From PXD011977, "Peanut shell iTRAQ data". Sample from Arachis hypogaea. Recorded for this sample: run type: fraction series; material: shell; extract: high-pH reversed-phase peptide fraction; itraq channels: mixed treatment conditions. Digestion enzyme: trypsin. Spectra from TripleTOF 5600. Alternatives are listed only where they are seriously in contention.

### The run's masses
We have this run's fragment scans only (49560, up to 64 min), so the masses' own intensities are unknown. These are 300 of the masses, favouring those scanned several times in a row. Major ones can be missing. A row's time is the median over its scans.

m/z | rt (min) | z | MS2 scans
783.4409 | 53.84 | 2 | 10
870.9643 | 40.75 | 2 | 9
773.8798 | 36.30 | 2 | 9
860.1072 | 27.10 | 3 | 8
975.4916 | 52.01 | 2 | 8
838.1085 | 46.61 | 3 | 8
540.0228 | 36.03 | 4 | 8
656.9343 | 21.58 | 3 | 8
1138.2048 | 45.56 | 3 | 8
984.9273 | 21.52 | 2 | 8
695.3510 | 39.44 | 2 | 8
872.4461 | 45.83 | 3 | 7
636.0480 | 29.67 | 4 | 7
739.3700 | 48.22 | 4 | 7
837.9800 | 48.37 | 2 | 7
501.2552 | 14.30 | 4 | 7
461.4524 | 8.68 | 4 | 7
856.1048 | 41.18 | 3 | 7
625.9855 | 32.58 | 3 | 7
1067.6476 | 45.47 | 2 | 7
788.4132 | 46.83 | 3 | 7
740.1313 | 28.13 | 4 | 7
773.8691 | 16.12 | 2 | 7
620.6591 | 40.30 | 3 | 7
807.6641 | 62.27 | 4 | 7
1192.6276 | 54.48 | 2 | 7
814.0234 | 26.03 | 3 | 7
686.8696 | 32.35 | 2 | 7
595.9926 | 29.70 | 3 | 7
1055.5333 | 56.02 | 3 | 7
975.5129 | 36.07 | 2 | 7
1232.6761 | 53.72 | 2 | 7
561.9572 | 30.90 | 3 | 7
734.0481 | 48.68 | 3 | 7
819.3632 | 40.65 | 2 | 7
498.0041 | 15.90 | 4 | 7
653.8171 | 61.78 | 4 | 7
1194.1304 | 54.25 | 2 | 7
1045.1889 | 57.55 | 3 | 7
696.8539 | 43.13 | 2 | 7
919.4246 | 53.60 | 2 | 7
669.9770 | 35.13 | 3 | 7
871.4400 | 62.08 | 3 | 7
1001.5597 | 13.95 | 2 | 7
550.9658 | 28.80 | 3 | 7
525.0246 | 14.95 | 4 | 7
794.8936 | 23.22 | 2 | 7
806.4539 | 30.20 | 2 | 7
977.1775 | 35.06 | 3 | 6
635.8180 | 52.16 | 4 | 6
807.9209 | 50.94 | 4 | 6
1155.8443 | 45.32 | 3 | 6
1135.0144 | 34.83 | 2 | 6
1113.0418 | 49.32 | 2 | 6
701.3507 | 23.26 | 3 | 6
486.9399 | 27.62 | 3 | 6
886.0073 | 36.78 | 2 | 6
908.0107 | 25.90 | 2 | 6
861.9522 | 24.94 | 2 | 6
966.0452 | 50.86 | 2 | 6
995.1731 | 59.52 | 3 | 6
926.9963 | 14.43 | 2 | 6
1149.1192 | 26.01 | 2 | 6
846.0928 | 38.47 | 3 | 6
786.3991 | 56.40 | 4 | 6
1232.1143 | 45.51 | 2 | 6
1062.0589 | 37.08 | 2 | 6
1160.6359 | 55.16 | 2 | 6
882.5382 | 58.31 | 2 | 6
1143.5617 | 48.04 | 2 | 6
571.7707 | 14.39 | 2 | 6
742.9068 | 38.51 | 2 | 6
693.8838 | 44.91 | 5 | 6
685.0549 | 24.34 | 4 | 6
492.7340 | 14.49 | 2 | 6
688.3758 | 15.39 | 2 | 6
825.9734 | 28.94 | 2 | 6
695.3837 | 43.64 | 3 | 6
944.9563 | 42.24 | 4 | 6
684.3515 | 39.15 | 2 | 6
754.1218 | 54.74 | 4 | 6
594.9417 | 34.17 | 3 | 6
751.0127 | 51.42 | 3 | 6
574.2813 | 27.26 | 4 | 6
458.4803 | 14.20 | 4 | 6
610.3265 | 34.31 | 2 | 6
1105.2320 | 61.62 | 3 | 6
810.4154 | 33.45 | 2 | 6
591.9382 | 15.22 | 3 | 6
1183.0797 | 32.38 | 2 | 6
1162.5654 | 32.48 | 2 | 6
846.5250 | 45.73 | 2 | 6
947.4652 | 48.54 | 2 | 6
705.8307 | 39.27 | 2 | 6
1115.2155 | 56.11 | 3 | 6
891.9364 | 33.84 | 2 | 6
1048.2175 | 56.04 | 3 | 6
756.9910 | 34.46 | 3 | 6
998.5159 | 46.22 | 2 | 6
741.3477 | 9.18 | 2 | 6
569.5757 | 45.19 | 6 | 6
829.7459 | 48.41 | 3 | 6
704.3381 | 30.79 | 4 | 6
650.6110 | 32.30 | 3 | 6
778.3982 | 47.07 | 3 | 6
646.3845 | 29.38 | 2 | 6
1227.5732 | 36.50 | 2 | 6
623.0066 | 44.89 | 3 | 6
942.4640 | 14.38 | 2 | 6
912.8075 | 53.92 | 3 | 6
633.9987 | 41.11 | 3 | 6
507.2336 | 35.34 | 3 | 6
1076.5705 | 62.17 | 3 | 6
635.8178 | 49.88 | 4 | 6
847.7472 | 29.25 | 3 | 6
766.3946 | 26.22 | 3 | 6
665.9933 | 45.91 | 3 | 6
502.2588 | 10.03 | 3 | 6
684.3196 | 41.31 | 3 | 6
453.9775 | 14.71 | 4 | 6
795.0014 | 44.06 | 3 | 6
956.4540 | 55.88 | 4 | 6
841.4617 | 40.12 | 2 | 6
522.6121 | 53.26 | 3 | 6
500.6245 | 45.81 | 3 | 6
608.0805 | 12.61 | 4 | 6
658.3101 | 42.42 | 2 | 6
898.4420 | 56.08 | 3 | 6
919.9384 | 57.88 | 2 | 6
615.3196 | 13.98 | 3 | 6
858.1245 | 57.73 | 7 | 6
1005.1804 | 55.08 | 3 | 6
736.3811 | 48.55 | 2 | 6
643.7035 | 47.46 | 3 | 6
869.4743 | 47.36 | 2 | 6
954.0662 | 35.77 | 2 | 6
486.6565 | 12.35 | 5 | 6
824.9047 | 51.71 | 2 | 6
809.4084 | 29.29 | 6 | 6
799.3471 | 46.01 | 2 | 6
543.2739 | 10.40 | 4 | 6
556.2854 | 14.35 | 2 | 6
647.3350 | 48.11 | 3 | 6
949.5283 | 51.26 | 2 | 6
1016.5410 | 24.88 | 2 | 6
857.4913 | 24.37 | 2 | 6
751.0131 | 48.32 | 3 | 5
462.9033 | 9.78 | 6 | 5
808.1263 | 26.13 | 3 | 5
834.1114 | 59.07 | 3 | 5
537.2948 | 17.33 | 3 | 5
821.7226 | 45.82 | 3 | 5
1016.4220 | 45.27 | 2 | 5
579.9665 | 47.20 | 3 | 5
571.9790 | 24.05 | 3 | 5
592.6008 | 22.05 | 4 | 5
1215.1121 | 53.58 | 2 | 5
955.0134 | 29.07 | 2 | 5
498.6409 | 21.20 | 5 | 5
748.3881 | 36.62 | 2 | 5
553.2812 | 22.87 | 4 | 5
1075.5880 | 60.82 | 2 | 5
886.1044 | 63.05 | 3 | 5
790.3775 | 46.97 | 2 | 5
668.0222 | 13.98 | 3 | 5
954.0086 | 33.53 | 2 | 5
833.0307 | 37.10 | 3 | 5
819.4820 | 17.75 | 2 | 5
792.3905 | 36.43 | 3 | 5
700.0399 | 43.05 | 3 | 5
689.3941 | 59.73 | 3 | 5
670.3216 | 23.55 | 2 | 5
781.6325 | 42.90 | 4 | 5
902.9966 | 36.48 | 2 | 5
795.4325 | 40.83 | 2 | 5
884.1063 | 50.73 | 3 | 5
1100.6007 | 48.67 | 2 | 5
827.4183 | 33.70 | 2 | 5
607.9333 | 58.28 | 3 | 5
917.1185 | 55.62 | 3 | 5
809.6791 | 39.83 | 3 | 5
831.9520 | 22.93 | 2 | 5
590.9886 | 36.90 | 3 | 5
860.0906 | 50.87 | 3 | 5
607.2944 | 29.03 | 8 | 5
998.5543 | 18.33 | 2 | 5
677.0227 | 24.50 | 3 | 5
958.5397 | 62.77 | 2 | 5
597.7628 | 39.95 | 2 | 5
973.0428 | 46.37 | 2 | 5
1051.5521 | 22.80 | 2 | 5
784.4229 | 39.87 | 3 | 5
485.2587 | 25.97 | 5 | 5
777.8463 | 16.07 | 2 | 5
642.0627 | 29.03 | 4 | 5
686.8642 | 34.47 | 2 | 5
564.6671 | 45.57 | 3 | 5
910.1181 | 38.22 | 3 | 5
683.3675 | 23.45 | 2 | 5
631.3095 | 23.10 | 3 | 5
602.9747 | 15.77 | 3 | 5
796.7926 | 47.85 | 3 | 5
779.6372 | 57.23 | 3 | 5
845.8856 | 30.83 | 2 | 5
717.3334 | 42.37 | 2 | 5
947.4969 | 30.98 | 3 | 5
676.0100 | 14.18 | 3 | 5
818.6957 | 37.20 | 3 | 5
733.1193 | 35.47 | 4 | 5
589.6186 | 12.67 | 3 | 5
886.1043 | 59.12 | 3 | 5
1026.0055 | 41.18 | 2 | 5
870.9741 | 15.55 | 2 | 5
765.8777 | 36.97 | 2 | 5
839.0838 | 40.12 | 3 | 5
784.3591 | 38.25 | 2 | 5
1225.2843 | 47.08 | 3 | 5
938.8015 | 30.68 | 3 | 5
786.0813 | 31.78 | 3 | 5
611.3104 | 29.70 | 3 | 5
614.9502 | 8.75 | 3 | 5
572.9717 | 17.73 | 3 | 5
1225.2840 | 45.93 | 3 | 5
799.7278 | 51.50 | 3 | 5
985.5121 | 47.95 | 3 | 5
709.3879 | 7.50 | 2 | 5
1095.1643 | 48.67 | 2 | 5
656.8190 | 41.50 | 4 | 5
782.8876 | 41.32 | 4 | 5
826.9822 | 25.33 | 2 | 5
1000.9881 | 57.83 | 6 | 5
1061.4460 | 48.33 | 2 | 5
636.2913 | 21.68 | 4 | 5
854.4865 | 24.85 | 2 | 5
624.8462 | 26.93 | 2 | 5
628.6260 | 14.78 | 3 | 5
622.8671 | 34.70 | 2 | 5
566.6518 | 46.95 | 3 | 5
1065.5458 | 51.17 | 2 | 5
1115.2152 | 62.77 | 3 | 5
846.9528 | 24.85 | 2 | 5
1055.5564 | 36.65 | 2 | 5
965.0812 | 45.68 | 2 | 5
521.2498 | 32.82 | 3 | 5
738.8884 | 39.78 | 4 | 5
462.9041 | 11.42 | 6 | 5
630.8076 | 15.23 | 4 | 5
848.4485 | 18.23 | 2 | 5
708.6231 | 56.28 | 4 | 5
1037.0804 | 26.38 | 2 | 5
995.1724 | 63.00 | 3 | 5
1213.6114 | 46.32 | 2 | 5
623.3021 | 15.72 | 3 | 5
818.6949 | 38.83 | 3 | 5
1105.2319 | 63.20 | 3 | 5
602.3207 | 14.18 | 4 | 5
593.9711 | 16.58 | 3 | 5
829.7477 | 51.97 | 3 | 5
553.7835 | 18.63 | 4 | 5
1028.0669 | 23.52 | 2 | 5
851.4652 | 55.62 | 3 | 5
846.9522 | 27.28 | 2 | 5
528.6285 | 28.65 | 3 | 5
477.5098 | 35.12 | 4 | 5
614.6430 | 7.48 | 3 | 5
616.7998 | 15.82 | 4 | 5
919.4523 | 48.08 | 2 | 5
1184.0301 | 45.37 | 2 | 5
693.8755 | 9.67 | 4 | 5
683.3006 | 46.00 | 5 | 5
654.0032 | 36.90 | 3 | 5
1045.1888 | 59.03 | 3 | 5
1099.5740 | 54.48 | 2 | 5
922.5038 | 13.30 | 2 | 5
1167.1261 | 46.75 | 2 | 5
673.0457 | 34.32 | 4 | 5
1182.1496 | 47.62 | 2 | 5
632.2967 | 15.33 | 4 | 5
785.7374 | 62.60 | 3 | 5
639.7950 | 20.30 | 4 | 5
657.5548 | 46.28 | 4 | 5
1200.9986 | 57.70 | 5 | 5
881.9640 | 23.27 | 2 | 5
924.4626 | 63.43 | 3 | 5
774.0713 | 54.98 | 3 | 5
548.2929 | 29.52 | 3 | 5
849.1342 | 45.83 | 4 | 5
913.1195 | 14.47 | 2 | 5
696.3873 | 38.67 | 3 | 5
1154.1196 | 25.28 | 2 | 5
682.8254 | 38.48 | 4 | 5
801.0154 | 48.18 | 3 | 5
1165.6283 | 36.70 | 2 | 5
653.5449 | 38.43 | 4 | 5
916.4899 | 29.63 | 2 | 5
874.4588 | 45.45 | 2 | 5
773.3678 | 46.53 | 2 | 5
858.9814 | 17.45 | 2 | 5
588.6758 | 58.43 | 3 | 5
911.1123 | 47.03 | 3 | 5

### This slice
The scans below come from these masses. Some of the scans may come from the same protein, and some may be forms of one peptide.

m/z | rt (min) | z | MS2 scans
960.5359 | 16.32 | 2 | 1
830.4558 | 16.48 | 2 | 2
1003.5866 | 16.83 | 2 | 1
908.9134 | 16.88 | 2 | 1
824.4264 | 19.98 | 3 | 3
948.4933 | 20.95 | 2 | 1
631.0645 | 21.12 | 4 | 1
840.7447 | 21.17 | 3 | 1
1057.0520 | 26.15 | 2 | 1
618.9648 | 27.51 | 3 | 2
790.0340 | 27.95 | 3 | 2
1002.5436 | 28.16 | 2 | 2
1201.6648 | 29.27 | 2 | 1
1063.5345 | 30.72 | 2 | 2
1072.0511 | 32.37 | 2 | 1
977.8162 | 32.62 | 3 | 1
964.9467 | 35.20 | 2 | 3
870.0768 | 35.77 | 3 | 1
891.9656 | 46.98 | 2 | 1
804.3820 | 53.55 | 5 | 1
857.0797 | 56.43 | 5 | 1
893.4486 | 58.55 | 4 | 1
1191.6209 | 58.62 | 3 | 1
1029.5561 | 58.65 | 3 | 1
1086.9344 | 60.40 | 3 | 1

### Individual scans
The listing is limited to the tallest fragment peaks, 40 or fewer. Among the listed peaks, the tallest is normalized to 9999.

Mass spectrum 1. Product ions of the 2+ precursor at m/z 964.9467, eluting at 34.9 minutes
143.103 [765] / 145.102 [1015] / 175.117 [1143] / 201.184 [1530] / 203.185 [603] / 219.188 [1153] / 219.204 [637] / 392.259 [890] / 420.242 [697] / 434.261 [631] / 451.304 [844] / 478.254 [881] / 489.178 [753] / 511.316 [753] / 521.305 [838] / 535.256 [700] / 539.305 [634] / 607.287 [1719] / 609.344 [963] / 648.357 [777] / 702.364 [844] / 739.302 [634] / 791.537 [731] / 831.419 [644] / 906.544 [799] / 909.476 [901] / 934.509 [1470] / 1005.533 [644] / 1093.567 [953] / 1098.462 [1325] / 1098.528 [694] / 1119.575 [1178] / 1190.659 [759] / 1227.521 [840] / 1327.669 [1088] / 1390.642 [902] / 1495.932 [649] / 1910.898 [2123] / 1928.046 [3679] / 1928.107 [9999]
Ion assignments: {"175.117": "y1 +R", "478.254": "y4 +MTA", "607.287": "y5 +E", "1098.462": "y9", "1227.521": "y10 +E", "1390.642": "y11 +Y", "392.259": "b1 +[iTRAQ8plex]-S", "539.305": "b2 +F", "702.364": "b3 +Y", "831.419": "b4 +E", "1093.567": "b6 +YV", "521.305": "b2-H2O", "511.316": "a2"}
ID: [iTRAQ8plex]-SFYEYVNDEMTAR
Confidence: very strong, 99%

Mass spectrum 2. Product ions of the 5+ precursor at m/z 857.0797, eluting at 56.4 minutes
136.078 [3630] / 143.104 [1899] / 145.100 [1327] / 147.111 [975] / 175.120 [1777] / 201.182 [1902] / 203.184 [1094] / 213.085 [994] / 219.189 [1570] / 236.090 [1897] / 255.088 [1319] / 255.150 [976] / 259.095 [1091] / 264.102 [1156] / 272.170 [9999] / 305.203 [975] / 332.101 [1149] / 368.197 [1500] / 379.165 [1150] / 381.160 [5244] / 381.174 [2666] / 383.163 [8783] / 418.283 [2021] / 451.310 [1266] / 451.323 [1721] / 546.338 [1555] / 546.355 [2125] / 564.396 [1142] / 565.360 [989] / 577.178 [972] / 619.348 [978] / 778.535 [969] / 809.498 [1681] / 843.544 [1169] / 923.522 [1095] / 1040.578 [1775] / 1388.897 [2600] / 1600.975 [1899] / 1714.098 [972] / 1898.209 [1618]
Ion assignments: {"175.120": "y1 +R", "272.170": "y2 +P", "1040.578": "y9", "418.283": "b1 +[iTRAQ8plex]-I", "546.355": "b2 +Q", "843.544": "b5 +PSI", "1388.897": "b7 +LK[iTRAQ8plex]", "1600.975": "b9 +PD", "1714.098": "b10 +I", "1898.209": "b12 +IA", "255.150": "y2-NH3", "368.197": "internal PGVN", "136.078": "Imm-Y"}
ID: [iTRAQ8plex]-IQPSILK[iTRAQ8plex]PDIIAPGVNILAAYSLGTSPTTLLQDPR
Confidence: strong, 90%

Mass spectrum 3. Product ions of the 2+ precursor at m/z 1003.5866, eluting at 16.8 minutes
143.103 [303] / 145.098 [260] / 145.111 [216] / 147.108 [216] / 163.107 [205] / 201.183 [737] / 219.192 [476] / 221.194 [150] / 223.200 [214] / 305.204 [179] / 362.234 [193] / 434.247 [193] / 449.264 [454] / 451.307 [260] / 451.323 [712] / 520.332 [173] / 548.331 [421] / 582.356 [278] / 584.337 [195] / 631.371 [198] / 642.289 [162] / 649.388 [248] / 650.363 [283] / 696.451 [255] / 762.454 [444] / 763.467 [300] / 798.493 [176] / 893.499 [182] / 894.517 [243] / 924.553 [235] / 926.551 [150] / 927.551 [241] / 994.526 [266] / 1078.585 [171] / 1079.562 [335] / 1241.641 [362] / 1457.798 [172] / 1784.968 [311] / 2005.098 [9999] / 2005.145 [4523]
Ion assignments: {"451.323": "y1 +K[iTRAQ8plex]", "434.247": "b1 +[iTRAQ8plex]-E"}
ID: [iTRAQ8plex]-ETAEAFLGK[iTRAQ8plex]K[iTRAQ8plex]
Confidence: weak, 60%

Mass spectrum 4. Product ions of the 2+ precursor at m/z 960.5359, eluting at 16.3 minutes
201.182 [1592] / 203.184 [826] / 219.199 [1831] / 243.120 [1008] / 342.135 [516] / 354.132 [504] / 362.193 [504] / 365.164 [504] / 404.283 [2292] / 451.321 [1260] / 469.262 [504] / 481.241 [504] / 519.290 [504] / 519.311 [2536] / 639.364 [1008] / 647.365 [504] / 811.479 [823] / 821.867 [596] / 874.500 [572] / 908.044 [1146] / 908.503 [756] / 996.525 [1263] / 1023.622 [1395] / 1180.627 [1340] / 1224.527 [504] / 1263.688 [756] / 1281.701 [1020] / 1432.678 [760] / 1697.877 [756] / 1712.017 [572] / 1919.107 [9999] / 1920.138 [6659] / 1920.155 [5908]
Ion assignments: {"451.321": "y1 +K[iTRAQ8plex]", "811.479": "y5", "1023.622": "y7 +VI", "404.283": "b1 +[iTRAQ8plex]-V", "519.311": "b2 +N[Deamidated]", "647.365": "b3 +Q", "996.525": "b6 +SYV", "1180.627": "b8 +IA", "1281.701": "b9 +T", "1263.688": "b9-H2O"}
ID: [iTRAQ8plex]-VN[Deamidated]QSYVIATSTK[iTRAQ8plex]
Confidence: very strong, 98%

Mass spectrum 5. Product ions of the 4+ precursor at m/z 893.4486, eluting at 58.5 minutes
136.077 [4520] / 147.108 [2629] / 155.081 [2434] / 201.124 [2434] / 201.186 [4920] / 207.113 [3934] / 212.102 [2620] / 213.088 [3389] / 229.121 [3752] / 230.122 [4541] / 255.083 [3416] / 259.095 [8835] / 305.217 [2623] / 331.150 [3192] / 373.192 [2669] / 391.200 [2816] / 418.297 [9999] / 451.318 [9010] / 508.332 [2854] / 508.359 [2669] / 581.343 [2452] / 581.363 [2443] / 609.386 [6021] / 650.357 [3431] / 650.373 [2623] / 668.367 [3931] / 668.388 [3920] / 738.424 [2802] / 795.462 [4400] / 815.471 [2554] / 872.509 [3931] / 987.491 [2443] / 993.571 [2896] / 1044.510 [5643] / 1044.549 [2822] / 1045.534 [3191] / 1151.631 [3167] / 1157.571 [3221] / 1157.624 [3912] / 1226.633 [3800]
Ion assignments: {"451.318": "y1 +K[iTRAQ8plex]", "508.332": "y2 +G", "609.386": "y3 +T", "738.424": "y4 +E", "795.462": "y5 +G", "993.571": "y7 +TP", "418.297": "b1 +[iTRAQ8plex]-L", "581.363": "b2 +Y", "668.388": "b3 +S", "815.471": "b4 +F", "872.509": "b5 +G", "650.373": "b3-H2O", "1226.633": "b9-NH3", "155.081": "internal PG", "201.124": "internal LS", "229.121": "internal VE", "136.077": "Imm-Y", "305.217": "intact tag"}
ID: [iTRAQ8plex]-LYSFGNGLSFGDGFVEVLAATQTPGETGK[iTRAQ8plex]
Confidence: strong, 90%

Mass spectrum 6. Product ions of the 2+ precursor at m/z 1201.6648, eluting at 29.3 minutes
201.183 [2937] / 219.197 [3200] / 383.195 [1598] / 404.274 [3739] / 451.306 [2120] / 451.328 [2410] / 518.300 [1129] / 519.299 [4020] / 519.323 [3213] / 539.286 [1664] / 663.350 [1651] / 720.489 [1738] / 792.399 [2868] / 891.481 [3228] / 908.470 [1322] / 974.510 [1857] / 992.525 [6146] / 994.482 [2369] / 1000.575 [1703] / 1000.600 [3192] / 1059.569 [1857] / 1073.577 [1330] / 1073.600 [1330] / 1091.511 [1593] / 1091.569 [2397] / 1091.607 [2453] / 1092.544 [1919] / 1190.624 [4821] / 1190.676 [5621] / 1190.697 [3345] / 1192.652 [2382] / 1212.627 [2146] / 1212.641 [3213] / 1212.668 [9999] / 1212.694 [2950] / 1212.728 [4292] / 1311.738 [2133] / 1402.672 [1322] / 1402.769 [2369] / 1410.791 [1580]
Ion assignments: {"451.328": "y1 +K[iTRAQ8plex]", "1000.600": "y6", "1212.668": "y8 +PN[Deamidated]", "1311.738": "y9 +V", "1410.791": "y10 +V", "404.274": "b1 +[iTRAQ8plex]-V", "519.299": "b2 +D", "663.350": "b4 +GS", "792.399": "b5 +E", "891.481": "b6 +V", "992.525": "b7 +T", "1091.607": "b8 +V", "1190.676": "b9 +V", "1402.769": "b11 +PN[Deamidated]", "974.510": "b7-H2O", "1073.577": "b8-H2O", "1192.652": "precursor-H2O(2+)"}
ID: [iTRAQ8plex]-VDGSEVTVVPN[Deamidated]SLTFTK[iTRAQ8plex]
Confidence: strong, 90%

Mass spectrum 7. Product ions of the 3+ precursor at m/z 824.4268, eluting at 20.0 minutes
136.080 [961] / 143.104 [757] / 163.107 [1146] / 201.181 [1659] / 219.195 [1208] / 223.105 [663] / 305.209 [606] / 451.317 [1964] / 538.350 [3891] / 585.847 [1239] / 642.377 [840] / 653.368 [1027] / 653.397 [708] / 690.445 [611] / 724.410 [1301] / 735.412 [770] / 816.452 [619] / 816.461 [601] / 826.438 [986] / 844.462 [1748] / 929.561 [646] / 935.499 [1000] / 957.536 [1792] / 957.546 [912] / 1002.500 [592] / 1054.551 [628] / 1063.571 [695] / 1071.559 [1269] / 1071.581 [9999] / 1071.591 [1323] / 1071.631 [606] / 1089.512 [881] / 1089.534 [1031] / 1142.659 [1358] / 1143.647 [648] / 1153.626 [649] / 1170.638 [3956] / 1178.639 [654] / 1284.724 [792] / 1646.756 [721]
Ion assignments: {"451.317": "y1 +K[iTRAQ8plex]", "1178.639": "y8", "735.412": "b4", "935.499": "b6 +EA", "1063.571": "b7 +Q", "1002.500": "b16-NH3(2+)", "305.209": "intact tag"}
ID: [iTRAQ8plex]-TLTDEAQMVPSVSYHGK[iTRAQ8plex]
Confidence: strong, 85%

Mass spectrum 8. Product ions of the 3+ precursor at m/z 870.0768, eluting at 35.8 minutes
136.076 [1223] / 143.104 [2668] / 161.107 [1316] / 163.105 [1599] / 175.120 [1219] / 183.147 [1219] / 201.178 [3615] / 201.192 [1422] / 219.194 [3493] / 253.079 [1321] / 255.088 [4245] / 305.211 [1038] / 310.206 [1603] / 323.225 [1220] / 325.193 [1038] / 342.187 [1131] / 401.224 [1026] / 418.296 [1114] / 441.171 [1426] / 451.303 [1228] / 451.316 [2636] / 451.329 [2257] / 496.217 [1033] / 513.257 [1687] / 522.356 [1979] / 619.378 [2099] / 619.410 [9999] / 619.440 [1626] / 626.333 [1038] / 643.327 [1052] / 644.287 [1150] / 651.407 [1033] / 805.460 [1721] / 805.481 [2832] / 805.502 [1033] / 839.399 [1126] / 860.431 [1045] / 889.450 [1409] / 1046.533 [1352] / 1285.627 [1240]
Ion assignments: {"451.316": "y1 +K[iTRAQ8plex]", "522.356": "y2 +A", "619.410": "y3 +P", "310.206": "y3(2+)", "805.481": "y5 +GE", "513.257": "b5", "626.333": "b6 +I", "496.217": "b5-NH3", "325.193": "internal INP", "342.187": "internal PIM", "305.211": "intact tag"}
ID: MGINPIMMSAGELESGNAGEPAK[iTRAQ8plex]
Confidence: strong, 90%

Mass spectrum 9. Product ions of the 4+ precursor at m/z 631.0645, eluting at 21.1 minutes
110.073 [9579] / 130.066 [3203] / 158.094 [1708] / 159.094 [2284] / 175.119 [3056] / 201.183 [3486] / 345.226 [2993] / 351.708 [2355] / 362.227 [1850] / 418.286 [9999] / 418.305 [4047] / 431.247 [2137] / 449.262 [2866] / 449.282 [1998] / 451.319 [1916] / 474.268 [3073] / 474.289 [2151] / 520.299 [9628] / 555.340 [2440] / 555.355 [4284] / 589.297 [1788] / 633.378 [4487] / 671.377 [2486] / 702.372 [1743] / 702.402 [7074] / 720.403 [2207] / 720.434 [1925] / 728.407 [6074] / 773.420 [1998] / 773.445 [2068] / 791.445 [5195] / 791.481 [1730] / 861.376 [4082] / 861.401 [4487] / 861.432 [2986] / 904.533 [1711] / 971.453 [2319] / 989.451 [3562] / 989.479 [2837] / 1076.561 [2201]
Ion assignments: {"175.119": "y1 +R", "671.377": "y6", "728.407": "y7 +G", "1076.561": "y10 +PNH", "555.355": "b2 +[iTRAQ8plex]-LH", "158.094": "y1-NH3", "110.073": "Imm-H", "159.094": "Imm-W"}
ID: [iTRAQ8plex]-LHQMGLDWSAPNHGPIQSAR via the M+2 peak
Confidence: moderate, 80%
Competing matches: [iTRAQ8plex]-LHQ[Deamidated]MGLDWSAPNHGPIQSAR via the M+1 peak, very weak, 10%

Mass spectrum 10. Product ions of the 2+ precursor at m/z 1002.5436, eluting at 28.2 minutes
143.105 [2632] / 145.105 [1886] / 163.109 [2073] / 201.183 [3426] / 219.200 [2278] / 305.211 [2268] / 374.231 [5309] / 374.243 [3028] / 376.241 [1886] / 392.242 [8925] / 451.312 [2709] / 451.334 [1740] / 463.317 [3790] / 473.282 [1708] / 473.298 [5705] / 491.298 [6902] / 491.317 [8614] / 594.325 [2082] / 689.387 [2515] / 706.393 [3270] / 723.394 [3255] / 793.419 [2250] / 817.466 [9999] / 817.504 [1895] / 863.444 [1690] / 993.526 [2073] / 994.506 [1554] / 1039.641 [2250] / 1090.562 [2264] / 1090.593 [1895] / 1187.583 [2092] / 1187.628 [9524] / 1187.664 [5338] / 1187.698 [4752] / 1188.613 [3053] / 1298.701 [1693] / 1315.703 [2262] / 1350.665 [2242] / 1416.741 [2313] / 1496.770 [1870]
Ion assignments: {"706.393": "y6", "793.419": "y7 +S", "993.526": "y9 +SL", "1090.593": "y10 +P", "1187.628": "y11 +P", "594.325": "y11(2+)", "1315.703": "y12 +Q", "1416.741": "y13 +T", "392.242": "b1 +[iTRAQ8plex]-S", "491.317": "b2 +V", "689.387": "b4 +PT", "817.466": "b5 +Q", "1298.701": "b10", "1496.770": "y14-NH3", "473.298": "b2-H2O", "463.317": "a2", "305.211": "intact tag", "1188.613": "y11 isotope"}
ID: [iTRAQ8plex]-SVPTQPPSLSPSFLSR
Confidence: very strong, 99%

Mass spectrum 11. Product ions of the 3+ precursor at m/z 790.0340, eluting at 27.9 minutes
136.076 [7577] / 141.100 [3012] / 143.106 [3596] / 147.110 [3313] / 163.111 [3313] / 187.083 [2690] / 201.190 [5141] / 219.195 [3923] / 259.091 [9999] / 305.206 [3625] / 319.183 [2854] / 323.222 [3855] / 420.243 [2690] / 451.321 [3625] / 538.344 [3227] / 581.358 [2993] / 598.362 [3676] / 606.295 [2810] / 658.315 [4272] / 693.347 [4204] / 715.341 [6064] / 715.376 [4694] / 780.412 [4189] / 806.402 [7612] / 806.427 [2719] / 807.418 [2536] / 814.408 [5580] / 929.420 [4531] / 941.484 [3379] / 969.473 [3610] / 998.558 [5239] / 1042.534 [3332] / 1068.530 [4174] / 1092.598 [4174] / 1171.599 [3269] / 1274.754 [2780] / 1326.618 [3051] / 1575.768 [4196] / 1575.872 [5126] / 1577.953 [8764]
Ion assignments: {"658.315": "y5", "715.341": "y6 +G", "814.408": "y7 +V", "929.420": "y8 +D", "1042.534": "y9 +I", "1171.599": "y10 +E", "420.243": "b1 +[iTRAQ8plex]-D", "606.295": "b3 +AD", "693.347": "b4 +S", "806.427": "b5 +L", "969.473": "b6 +Y", "1068.530": "b7 +V", "1326.618": "b9 +EE", "941.484": "a6", "136.076": "Imm-Y", "807.418": "b5 isotope"}
ID: [iTRAQ8plex]-DADSLYVEEIDVGEEQPR
Confidence: very strong, 99%

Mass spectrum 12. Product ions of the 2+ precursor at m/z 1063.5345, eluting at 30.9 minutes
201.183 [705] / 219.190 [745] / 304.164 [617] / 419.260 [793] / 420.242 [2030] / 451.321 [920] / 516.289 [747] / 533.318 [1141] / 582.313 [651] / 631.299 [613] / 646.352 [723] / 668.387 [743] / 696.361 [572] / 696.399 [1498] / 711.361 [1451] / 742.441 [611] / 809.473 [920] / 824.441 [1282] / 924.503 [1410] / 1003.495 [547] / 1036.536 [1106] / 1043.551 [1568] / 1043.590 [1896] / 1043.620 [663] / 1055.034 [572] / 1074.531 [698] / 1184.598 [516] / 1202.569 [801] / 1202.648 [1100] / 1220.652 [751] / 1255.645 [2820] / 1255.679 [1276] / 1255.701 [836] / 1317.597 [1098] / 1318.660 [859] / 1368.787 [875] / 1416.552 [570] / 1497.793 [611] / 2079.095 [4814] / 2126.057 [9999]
Ion assignments: {"516.289": "y5", "631.299": "y6 +D", "1003.495": "y9 +IQM", "1074.531": "y10 +A", "1202.569": "y11 +Q", "1317.597": "y12 +N[Deamidated]", "420.242": "b1 +[iTRAQ8plex]-D", "533.318": "b2 +L", "696.399": "b3 +Y", "809.473": "b4 +I", "924.503": "b5 +N[Deamidated]", "1184.598": "y11-H2O", "668.387": "a3", "1055.034": "precursor-NH3(2+)", "2126.057": "precursor"}
ID: [iTRAQ8plex]-DLYIN[Deamidated]QAIQMDVAGNR
Confidence: very strong, 98%

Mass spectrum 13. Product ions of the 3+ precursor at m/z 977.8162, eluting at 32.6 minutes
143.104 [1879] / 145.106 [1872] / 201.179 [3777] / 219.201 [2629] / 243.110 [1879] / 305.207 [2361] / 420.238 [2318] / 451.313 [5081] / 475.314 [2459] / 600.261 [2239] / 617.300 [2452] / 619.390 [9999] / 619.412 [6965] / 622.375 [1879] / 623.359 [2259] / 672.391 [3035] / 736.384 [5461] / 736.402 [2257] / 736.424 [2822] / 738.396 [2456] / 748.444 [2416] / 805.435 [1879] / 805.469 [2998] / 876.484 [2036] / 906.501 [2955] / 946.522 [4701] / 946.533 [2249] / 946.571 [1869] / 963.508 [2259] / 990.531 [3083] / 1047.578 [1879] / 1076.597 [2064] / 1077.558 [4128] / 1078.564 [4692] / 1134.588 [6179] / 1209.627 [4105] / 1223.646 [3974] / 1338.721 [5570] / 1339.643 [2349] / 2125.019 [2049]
Ion assignments: {"451.313": "y1 +K[iTRAQ8plex]", "619.412": "y3 +PA", "748.444": "y4 +E", "805.469": "y5 +G", "876.484": "y6 +A", "990.531": "y7 +N", "1047.578": "y8 +G", "1134.588": "y9 +S", "622.375": "b3 +[iTRAQ8plex]-M[Oxidation]GI", "736.402": "b4 +N", "946.533": "b6 +PI", "1077.558": "b7 +M", "672.391": "b4-CH4SO", "243.110": "internal GNA", "305.207": "intact tag", "1078.564": "b7 isotope"}
ID: [iTRAQ8plex]-M[Oxidation]GINPIMMSAGELESGNAGEPAK[iTRAQ8plex] via the M+3 peak
Confidence: very strong, 99%

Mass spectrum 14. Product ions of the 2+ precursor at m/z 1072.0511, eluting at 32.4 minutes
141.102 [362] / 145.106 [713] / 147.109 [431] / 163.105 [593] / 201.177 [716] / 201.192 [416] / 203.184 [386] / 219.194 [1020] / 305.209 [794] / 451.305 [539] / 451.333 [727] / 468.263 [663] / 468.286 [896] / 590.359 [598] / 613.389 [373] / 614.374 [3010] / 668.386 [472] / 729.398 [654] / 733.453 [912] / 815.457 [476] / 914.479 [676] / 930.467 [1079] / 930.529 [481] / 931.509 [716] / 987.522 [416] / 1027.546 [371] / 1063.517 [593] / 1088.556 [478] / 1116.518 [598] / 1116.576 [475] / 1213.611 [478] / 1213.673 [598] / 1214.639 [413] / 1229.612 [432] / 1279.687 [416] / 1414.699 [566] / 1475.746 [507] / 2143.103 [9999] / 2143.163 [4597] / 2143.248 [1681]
Ion assignments: {"451.305": "y1 +K[iTRAQ8plex]", "614.374": "y2 +Y", "815.457": "y4 +NS", "729.398": "y9(2+)", "468.286": "b1 +[iTRAQ8plex]-Y", "1229.612": "b7", "1063.517": "precursor-NH3(2+)", "2143.103": "precursor"}
ID: [iTRAQ8plex]-YAM[Oxidation]EREEVNSYK[iTRAQ8plex]
Confidence: strong, 90%
Competing matches: [iTRAQ8plex]-YSIFDGEIGQNYK[iTRAQ8plex] via the M+1 peak, very weak, 5%

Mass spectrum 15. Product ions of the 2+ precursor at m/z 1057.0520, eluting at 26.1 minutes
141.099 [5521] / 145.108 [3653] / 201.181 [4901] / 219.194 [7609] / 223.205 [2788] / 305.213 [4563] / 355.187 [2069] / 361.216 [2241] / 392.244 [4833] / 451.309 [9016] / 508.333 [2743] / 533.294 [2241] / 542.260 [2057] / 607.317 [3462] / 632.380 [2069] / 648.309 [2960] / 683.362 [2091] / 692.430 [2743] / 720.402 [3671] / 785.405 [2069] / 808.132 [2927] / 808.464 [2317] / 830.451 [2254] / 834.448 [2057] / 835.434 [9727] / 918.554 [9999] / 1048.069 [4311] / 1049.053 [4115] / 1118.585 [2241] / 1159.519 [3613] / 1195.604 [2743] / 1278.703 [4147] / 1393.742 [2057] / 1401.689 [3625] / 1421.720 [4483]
Ion assignments: {"451.309": "y1 +K[iTRAQ8plex]", "918.554": "y5", "1278.703": "y8 +SWS", "1393.742": "y9 +D", "392.244": "b1 +[iTRAQ8plex]-S", "607.317": "b3 +TN", "720.402": "b4 +L", "835.434": "b5 +D", "1195.604": "b8 +SWS", "1421.720": "b10 +PE", "692.430": "a4", "1048.069": "precursor-H2O(2+)", "305.213": "intact tag"}
ID: [iTRAQ8plex]-STNLDSWSPEQLK[iTRAQ8plex]
Confidence: very strong, 99%

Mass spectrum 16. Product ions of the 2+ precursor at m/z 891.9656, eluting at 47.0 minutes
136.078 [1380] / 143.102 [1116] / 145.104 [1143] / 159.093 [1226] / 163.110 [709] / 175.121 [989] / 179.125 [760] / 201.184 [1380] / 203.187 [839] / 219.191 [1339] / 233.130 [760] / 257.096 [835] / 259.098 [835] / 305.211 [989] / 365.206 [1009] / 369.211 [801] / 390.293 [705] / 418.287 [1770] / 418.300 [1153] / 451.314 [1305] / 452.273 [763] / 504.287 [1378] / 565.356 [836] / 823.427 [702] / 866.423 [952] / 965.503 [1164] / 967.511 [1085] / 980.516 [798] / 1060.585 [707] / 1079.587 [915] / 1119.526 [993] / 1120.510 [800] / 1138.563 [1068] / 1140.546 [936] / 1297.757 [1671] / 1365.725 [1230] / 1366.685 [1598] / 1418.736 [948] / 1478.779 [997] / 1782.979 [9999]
Ion assignments: {"175.121": "y1 +R", "504.287": "y4 +VTE", "1119.526": "y10", "1365.725": "y12 +FV", "418.300": "b1 +[iTRAQ8plex]-I", "565.356": "b2 +F", "390.293": "a1", "1782.979": "precursor", "159.093": "Imm-W", "305.211": "intact tag"}
ID: [iTRAQ8plex]-IFVGGLSWDVTER
Confidence: strong, 90%

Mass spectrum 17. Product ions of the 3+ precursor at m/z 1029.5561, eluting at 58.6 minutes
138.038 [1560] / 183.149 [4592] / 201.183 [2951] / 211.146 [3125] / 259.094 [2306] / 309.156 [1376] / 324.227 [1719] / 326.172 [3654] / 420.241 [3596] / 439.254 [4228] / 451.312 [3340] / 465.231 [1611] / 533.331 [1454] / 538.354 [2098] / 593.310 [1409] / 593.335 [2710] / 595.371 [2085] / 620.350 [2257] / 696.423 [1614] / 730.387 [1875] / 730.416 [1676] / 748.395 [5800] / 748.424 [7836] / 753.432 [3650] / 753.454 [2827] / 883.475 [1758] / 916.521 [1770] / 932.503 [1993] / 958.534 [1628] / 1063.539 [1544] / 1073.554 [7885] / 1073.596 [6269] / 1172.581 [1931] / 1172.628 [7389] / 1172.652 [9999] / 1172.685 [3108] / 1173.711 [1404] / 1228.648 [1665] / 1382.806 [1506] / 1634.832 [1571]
Ion assignments: {"451.312": "y1 +K[iTRAQ8plex]", "538.354": "y2 +S", "595.371": "y3 +G", "696.423": "y4 +T", "753.432": "y5 +G", "916.521": "y6 +Y", "1063.539": "y7 +F", "420.241": "b1 +[iTRAQ8plex]-D", "533.331": "b2 +L", "620.350": "b3 +S", "748.424": "b4 +Q", "958.534": "b6 +PI", "1073.596": "b7 +D", "1172.652": "b8 +V", "1382.806": "b10 +PL", "730.387": "y12-NH3(2+)", "730.416": "b4-H2O", "183.149": "internal PI-CO", "211.146": "internal PI", "324.227": "internal PLL", "326.172": "internal PID", "439.254": "internal PLLD"}
ID: [iTRAQ8plex]-DLSQPIDVPLLDATVAAFYGTGSK[iTRAQ8plex]
Confidence: very strong, 99%

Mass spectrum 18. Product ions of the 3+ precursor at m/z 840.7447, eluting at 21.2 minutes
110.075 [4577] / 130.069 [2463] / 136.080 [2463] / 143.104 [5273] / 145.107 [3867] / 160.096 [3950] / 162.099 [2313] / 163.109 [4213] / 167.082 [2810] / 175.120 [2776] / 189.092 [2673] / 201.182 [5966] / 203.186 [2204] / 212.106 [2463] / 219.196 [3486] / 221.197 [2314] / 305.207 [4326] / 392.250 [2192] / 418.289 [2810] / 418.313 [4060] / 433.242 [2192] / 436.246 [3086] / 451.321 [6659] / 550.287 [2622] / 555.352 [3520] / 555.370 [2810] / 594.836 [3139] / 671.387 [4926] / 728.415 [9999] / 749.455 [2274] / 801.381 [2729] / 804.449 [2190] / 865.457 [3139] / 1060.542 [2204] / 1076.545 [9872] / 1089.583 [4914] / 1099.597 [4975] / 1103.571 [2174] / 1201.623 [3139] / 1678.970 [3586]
Ion assignments: {"175.120": "y1 +R", "671.387": "y6", "728.415": "y7 +G", "865.457": "y8 +H", "433.242": "y8(2+)", "1076.545": "y10 +PN", "418.289": "b1 +[iTRAQ8plex]-L", "555.352": "b2 +H", "436.246": "b5(2+) +QMG", "1099.597": "b7 +LD", "550.287": "b7(2+)"}
ID: [iTRAQ8plex]-LHQMGLDWSAPNHGPIQSAR via the M+1 peak
Confidence: moderate, 70%
Competing matches: [iTRAQ8plex]-LHQMGLDWSAPN[Deamidated]HGPIQSAR, very weak, 15%

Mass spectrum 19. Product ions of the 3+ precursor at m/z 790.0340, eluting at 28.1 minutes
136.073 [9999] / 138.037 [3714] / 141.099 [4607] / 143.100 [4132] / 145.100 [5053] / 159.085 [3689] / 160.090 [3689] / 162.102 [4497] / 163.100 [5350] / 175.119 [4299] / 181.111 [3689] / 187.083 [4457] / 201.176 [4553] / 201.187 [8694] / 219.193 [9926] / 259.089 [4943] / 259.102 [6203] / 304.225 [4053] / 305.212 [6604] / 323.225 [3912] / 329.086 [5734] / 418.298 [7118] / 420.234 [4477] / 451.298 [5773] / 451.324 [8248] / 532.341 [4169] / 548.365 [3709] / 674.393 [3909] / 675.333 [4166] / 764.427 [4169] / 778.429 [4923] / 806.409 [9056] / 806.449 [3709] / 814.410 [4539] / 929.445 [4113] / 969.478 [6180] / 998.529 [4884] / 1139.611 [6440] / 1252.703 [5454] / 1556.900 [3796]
Same precursor as scan 11 and at about the same time. Recurring here: scan 11's b1, b5, b6 and y7.
Ion assignments: {"175.119": "y1 +R", "814.410": "y7", "929.445": "y8 +D", "420.234": "b1 +[iTRAQ8plex]-D", "806.409": "b5", "969.478": "b6 +Y", "675.333": "b4-H2O", "778.429": "a5", "136.073": "Imm-Y", "305.212": "intact tag"}
ID: [iTRAQ8plex]-DADSLYVEEIDVGEEQPR
Confidence: strong, 90%

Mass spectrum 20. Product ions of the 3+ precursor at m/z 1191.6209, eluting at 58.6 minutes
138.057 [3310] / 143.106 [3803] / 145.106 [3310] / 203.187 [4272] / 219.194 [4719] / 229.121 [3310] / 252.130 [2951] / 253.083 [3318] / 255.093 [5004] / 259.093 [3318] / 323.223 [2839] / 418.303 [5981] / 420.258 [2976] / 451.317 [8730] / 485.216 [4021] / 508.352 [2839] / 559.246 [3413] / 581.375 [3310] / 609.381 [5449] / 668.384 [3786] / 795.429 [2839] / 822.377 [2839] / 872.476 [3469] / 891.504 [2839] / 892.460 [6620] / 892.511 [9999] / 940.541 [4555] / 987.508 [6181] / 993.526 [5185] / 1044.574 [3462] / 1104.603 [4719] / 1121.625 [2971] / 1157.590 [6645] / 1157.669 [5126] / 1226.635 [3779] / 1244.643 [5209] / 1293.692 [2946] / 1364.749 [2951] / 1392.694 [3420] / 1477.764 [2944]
Ion assignments: {"451.317": "y1 +K[iTRAQ8plex]", "508.352": "y2 +G", "609.381": "y3 +T", "795.429": "y5 +GE", "892.511": "y6 +P", "993.526": "y7 +T", "1121.625": "y8 +Q", "1293.692": "y10 +AT", "1364.749": "y11 +A", "1477.764": "y12 +L", "418.303": "b1 +[iTRAQ8plex]-L", "581.375": "b2 +Y", "668.384": "b3 +S", "872.476": "b5 +FG", "987.508": "b6 +N[Deamidated]", "1157.590": "b8 +GL", "1244.643": "b9 +S", "1104.603": "y8-NH3", "1226.635": "b9-H2O", "229.121": "internal VE"}
ID: [iTRAQ8plex]-LYSFGN[Deamidated]GLSFGDGFVEVLAATQTPGETGK[iTRAQ8plex] via the M+1 peak
Confidence: strong, 90%

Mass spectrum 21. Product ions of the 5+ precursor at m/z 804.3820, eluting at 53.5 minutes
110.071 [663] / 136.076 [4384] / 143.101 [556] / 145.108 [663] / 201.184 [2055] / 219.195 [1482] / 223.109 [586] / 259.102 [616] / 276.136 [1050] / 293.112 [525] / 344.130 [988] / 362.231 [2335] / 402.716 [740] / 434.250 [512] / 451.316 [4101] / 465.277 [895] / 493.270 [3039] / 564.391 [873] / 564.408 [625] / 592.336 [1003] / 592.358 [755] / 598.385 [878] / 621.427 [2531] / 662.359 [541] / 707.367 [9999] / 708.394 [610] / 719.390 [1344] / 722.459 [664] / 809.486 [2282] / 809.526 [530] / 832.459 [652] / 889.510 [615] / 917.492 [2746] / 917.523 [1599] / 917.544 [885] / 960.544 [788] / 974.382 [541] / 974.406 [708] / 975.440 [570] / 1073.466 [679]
Ion assignments: {"451.316": "y1 +K[iTRAQ8plex]", "564.408": "y2 +L", "621.427": "y3 +G", "722.459": "y4 +T", "809.486": "y5 +S", "362.231": "b1 +[iTRAQ8plex]-G", "493.270": "b2 +M", "592.336": "b3 +V", "707.367": "b4 +D", "917.492": "b6 +PL", "465.277": "a2", "889.510": "a6", "276.136": "internal FQ", "293.112": "internal YE", "110.071": "Imm-H", "136.076": "Imm-Y"}
ID: [iTRAQ8plex]-GMVDPLFQAPMDTGTHYAVMSSYEYLSTGLK[iTRAQ8plex]
Confidence: strong, 90%

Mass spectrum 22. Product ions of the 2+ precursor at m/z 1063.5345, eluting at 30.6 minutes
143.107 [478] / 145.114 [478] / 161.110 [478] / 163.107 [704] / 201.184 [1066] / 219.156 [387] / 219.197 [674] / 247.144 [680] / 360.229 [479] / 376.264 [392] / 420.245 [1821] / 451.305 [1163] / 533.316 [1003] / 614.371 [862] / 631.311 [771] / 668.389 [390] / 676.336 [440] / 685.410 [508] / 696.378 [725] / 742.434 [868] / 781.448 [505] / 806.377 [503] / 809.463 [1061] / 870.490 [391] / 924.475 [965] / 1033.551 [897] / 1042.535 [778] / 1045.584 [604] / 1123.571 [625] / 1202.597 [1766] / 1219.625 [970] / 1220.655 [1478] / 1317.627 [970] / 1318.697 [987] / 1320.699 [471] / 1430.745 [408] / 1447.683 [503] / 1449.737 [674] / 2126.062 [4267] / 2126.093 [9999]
The same precursor as scan 12 and at about the same time. Shared peaks include that scan's b1, b2, b4 and y6.
Ion assignments: {"631.311": "y6", "1202.597": "y11", "1317.627": "y12 +N[Deamidated]", "1430.745": "y13 +I", "420.245": "b1 +[iTRAQ8plex]-D", "533.316": "b2 +L", "696.378": "b3 +Y", "809.463": "b4 +I", "924.475": "b5 +N[Deamidated]", "1123.571": "b7 +QA", "1219.625": "b8-NH3", "668.389": "a3", "2126.062": "precursor"}
ID: [iTRAQ8plex]-DLYIN[Deamidated]QAIQMDVAGNR
Confidence: strong, 90%

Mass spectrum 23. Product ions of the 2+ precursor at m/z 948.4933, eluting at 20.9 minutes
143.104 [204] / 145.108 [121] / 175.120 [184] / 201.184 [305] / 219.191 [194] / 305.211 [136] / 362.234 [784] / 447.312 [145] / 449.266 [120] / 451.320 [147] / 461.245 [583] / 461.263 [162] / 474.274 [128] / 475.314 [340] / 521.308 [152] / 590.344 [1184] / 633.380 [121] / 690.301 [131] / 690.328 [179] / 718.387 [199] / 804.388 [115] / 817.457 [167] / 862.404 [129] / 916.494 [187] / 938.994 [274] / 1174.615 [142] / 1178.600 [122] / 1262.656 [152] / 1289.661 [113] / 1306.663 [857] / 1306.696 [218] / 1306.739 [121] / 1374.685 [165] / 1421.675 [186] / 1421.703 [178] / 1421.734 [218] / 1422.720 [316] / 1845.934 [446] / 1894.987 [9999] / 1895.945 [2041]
Ion assignments: {"175.120": "y1 +R", "461.245": "y4 +GTQ", "690.328": "y7 +GGD", "916.494": "y9 +II", "1178.600": "y11 +VY", "1306.663": "y12 +Q", "1421.703": "y13 +N[Deamidated]", "362.234": "b1 +[iTRAQ8plex]-G", "475.314": "b2 +I", "590.344": "b3 +N[Deamidated]", "718.387": "b4 +Q", "817.457": "b5 +V", "1289.661": "y12-NH3", "447.312": "a2", "305.211": "intact tag"}
ID: [iTRAQ8plex]-GIN[Deamidated]QVYIIGGDGTQR
Confidence: very strong, 99%

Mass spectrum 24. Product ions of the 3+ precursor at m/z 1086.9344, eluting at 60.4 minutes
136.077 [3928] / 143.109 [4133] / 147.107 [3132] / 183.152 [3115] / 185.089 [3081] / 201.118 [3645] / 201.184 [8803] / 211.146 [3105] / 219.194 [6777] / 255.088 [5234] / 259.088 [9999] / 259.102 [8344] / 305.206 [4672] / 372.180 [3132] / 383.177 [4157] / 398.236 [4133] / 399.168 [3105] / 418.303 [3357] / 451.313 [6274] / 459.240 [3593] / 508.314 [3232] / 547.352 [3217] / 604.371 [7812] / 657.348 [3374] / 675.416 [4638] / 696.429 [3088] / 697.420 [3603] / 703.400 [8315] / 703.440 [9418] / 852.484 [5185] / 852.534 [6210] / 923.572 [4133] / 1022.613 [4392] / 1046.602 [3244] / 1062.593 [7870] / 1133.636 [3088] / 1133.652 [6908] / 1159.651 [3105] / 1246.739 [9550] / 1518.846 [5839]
Ion assignments: {"451.313": "y1 +K[iTRAQ8plex]", "305.206": "y3(2+) +TG", "696.429": "y4 +S", "398.236": "y5(2+) +V", "852.534": "y6 +G", "923.572": "y7 +A", "1022.613": "y8 +V", "418.303": "b1 +[iTRAQ8plex]-L", "547.352": "b2 +E", "604.371": "b3 +G", "703.440": "b4 +V", "1062.593": "b7 +PVY", "1133.652": "b8 +A", "1246.739": "b9 +L", "1518.846": "b12 +SNA", "136.077": "Imm-Y"}
ID: [iTRAQ8plex]-LEGVPVYALSNASEEFLLVAGVSTGK[iTRAQ8plex]
Confidence: very strong, 99%

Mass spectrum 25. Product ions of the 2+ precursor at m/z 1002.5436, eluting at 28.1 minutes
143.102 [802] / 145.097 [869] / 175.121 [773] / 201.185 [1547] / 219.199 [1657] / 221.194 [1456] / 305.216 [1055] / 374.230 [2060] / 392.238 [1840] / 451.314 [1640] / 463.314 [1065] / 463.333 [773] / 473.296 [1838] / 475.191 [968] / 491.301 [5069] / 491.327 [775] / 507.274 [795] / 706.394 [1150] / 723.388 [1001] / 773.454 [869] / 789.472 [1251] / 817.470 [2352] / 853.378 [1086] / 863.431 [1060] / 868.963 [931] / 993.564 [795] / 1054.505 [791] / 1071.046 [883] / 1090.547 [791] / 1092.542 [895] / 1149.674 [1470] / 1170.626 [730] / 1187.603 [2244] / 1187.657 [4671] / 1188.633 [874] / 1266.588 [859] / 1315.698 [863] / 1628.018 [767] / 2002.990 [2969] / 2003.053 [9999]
Same precursor as scan 10 and at about the same time. The peaks in common include that scan's b1, b5, y6 and y12.
Ion assignments: {"175.121": "y1 +R", "706.394": "y6", "993.564": "y9 +SLS", "1090.547": "y10 +P", "1187.657": "y11 +P", "1315.698": "y12 +Q", "392.238": "b1 +[iTRAQ8plex]-S", "491.301": "b2 +V", "817.470": "b5 +PTQ", "1170.626": "y11-NH3", "473.296": "b2-H2O", "463.314": "a2", "789.472": "a5", "305.216": "intact tag"}
ID: [iTRAQ8plex]-SVPTQPPSLSPSFLSR
Confidence: very strong, 99%

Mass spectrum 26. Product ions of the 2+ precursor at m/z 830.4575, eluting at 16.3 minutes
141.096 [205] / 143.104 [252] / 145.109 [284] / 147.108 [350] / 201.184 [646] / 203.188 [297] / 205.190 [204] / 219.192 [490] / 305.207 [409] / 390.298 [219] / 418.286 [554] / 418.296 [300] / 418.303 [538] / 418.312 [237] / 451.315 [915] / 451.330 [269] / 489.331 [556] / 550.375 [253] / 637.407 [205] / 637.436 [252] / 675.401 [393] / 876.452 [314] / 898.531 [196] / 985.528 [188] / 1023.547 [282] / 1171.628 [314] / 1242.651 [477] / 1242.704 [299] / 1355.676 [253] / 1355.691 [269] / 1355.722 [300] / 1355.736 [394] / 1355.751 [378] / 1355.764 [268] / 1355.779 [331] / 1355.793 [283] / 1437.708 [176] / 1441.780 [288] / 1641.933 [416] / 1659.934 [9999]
Ion assignments: {"451.315": "y1 +K[iTRAQ8plex]", "550.375": "y2 +V", "637.407": "y3 +S", "898.531": "y5 +NF", "985.528": "y6 +S", "1171.628": "y8 +GE", "1242.651": "y9 +A", "418.296": "b1 +[iTRAQ8plex]-I", "489.331": "b2 +A", "675.401": "b4 +GE", "876.452": "b6 +SN", "1023.547": "b7 +F", "390.298": "a1", "1659.934": "precursor", "305.207": "intact tag"}
ID: [iTRAQ8plex]-IAGESNFSVK[iTRAQ8plex]
Confidence: very strong, 99%

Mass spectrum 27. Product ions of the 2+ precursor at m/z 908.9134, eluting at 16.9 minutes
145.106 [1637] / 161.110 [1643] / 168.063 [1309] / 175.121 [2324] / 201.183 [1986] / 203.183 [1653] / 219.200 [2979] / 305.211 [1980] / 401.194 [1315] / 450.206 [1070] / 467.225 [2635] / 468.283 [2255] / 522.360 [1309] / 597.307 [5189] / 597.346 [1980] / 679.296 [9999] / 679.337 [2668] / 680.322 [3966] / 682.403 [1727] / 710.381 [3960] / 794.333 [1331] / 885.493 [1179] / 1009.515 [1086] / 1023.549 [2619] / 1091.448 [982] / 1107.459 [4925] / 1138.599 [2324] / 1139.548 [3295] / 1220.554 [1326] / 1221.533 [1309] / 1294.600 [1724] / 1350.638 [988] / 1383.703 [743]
Ion assignments: {"175.121": "y1 +R", "467.225": "y3 +YE", "679.296": "y5 +PD", "794.333": "y6 +D", "1107.459": "y9 +PTD", "1220.554": "y10 +L", "468.283": "b1 +[iTRAQ8plex]-Y", "597.307": "b2 +E", "710.381": "b3 +L", "1023.549": "b6 +PTD", "1138.599": "b7 +D", "1350.638": "b9 +PD", "450.206": "y3-NH3", "682.403": "a3", "305.211": "intact tag"}
ID: [iTRAQ8plex]-YELPTDDPDYER
Confidence: very strong, 99%

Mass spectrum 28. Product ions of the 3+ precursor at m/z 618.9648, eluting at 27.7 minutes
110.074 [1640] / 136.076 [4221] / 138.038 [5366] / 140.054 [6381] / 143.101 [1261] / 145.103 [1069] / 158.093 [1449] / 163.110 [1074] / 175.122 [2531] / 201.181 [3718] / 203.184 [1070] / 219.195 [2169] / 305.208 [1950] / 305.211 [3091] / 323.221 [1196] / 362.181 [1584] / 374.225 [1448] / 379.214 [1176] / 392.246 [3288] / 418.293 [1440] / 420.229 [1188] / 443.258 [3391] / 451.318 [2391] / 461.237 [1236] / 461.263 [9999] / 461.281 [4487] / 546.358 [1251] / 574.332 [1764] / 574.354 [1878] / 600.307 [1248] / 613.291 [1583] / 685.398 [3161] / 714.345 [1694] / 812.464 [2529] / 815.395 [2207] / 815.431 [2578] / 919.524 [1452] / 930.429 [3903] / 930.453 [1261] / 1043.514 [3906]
Ion assignments: no assignments
ID: unidentified

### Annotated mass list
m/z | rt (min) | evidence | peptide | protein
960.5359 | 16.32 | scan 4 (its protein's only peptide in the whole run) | [iTRAQ8plex]-VN[Deamidated]QSYVIATSTK[iTRAQ8plex] | 60S ribosomal protein L6 (A0A444YQZ9) (rests on one peptide)
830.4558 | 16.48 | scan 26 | [iTRAQ8plex]-IAGESNFSVK[iTRAQ8plex] | Probable bifunctional methylthioribulose-1-phosphate dehydratase/enolase-phosphatase E1 (A0A445BZD9)
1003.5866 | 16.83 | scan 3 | [iTRAQ8plex]-ETAEAFLGK[iTRAQ8plex]K[iTRAQ8plex] (uncertain) | Luminal-binding protein (A0A444ZZY1), if the peptide is right
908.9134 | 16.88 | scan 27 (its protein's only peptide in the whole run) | [iTRAQ8plex]-YELPTDDPDYER | RING-type E3 ubiquitin transferase (A0A444YYR2) (rests on one peptide)
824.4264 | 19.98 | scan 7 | [iTRAQ8plex]-TLTDEAQMVPSVSYHGK[iTRAQ8plex] | Subtilisin-like protease (A0A444ZQH8)
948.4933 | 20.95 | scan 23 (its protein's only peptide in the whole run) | [iTRAQ8plex]-GIN[Deamidated]QVYIIGGDGTQR | PFK (rests on one peptide)
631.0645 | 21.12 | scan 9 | [iTRAQ8plex]-LHQMGLDWSAPNHGPIQSAR via the M+2 peak (uncertain) | Probable bifunctional methylthioribulose-1-phosphate dehydratase/enolase-phosphatase E1 (A0A445BZD9)
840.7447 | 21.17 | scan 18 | [iTRAQ8plex]-LHQMGLDWSAPNHGPIQSAR via the M+1 peak (uncertain) | Probable bifunctional methylthioribulose-1-phosphate dehydratase/enolase-phosphatase E1 (A0A445BZD9)
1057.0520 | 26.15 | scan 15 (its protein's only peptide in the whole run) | [iTRAQ8plex]-STNLDSWSPEQLK[iTRAQ8plex] | Arf-GAP domain-containing protein (A0A445EVC7) (rests on one peptide)
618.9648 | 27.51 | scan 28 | unknown | -
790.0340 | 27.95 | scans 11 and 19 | [iTRAQ8plex]-DADSLYVEEIDVGEEQPR | methionine--tRNA ligase (A0A445E2D4)
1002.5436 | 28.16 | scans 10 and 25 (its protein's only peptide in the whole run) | [iTRAQ8plex]-SVPTQPPSLSPSFLSR | MBD domain-containing protein (A0A444Z8P1) (rests on one peptide)
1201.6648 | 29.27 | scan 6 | [iTRAQ8plex]-VDGSEVTVVPN[Deamidated]SLTFTK[iTRAQ8plex] | Subtilisin-like protease (A0A444ZQH8)
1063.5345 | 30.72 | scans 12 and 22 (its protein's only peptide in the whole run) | [iTRAQ8plex]-DLYIN[Deamidated]QAIQMDVAGNR | 40S ribosomal protein S7 (A0A445DA11) (rests on one peptide)
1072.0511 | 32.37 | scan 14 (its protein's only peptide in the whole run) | [iTRAQ8plex]-YAM[Oxidation]EREEVNSYK[iTRAQ8plex] | DUF4283 domain-containing protein (A0A445BZW3) (rests on one peptide)
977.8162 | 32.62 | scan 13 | [iTRAQ8plex]-M[Oxidation]GINPIMMSAGELESGNAGEPAK[iTRAQ8plex] via the M+3 peak | Ribulose bisphosphate carboxylase/oxygenase activase, chloroplastic (A0A444YCV9)
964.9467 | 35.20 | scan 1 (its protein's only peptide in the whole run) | [iTRAQ8plex]-SFYEYVNDEMTAR | Carboxypeptidase (A0A445ED69) (rests on one peptide)
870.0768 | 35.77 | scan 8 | MGINPIMMSAGELESGNAGEPAK[iTRAQ8plex] | Ribulose bisphosphate carboxylase/oxygenase activase, chloroplastic (A0A444YCV9)
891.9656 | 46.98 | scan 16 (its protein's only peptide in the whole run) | [iTRAQ8plex]-IFVGGLSWDVTER | Glycine-rich RNA-binding protein (A0A444XUR7) (rests on one peptide)
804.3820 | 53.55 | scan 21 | [iTRAQ8plex]-GMVDPLFQAPMDTGTHYAVMSSYEYLSTGLK[iTRAQ8plex] | Ribulose bisphosphate carboxylase/oxygenase activase, chloroplastic (A0A444YCV9)
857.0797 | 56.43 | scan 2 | [iTRAQ8plex]-IQPSILK[iTRAQ8plex]PDIIAPGVNILAAYSLGTSPTTLLQDPR | Subtilisin-like protease (A0A444ZQH8)
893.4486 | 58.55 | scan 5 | [iTRAQ8plex]-LYSFGNGLSFGDGFVEVLAATQTPGETGK[iTRAQ8plex] | Glucose-1-phosphate adenylyltransferase (A0A445CBZ6)
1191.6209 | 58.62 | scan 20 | [iTRAQ8plex]-LYSFGN[Deamidated]GLSFGDGFVEVLAATQTPGETGK[iTRAQ8plex] via the M+1 peak | Glucose-1-phosphate adenylyltransferase (A0A445CBZ6)
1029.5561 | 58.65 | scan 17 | [iTRAQ8plex]-DLSQPIDVPLLDATVAAFYGTGSK[iTRAQ8plex] | methionine--tRNA ligase (A0A445E2D4)
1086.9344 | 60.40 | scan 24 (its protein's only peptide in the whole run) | [iTRAQ8plex]-LEGVPVYALSNASEEFLLVAGVSTGK[iTRAQ8plex] | Protein TIC 22-like, chloroplastic (A0A444ZS04) (rests on one peptide)

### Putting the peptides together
- Scans 2, 6 and 7: 3 peptides of Subtilisin-like protease (Ahy_B04g073476, A0A444ZQH8). These scans cover residues 456-472, 540-574 and 736-752 of its 798 residues.
- Scans 8, 13 and 21: 2 peptides of Ribulose bisphosphate carboxylase/oxygenase activase, chloroplastic (Ahy_B07g087748, A0A444YCV9). These scans cover residues 146-176 and 223-245 of its 515 residues.
- Scans 9, 18 and 26: 2 peptides of Probable bifunctional methylthioribulose-1-phosphate dehydratase/enolase-phosphatase E1 (Ahy_A08g040279, A0A445BZD9). These scans cover residues 235-254 and 259-268 of its 522 residues.
- Scans 11, 17 and 19: 2 peptides of methionine--tRNA ligase (Ahy_A03g016141, A0A445E2D4). These scans cover residues 766-783 and 955-978 of its 2009 residues.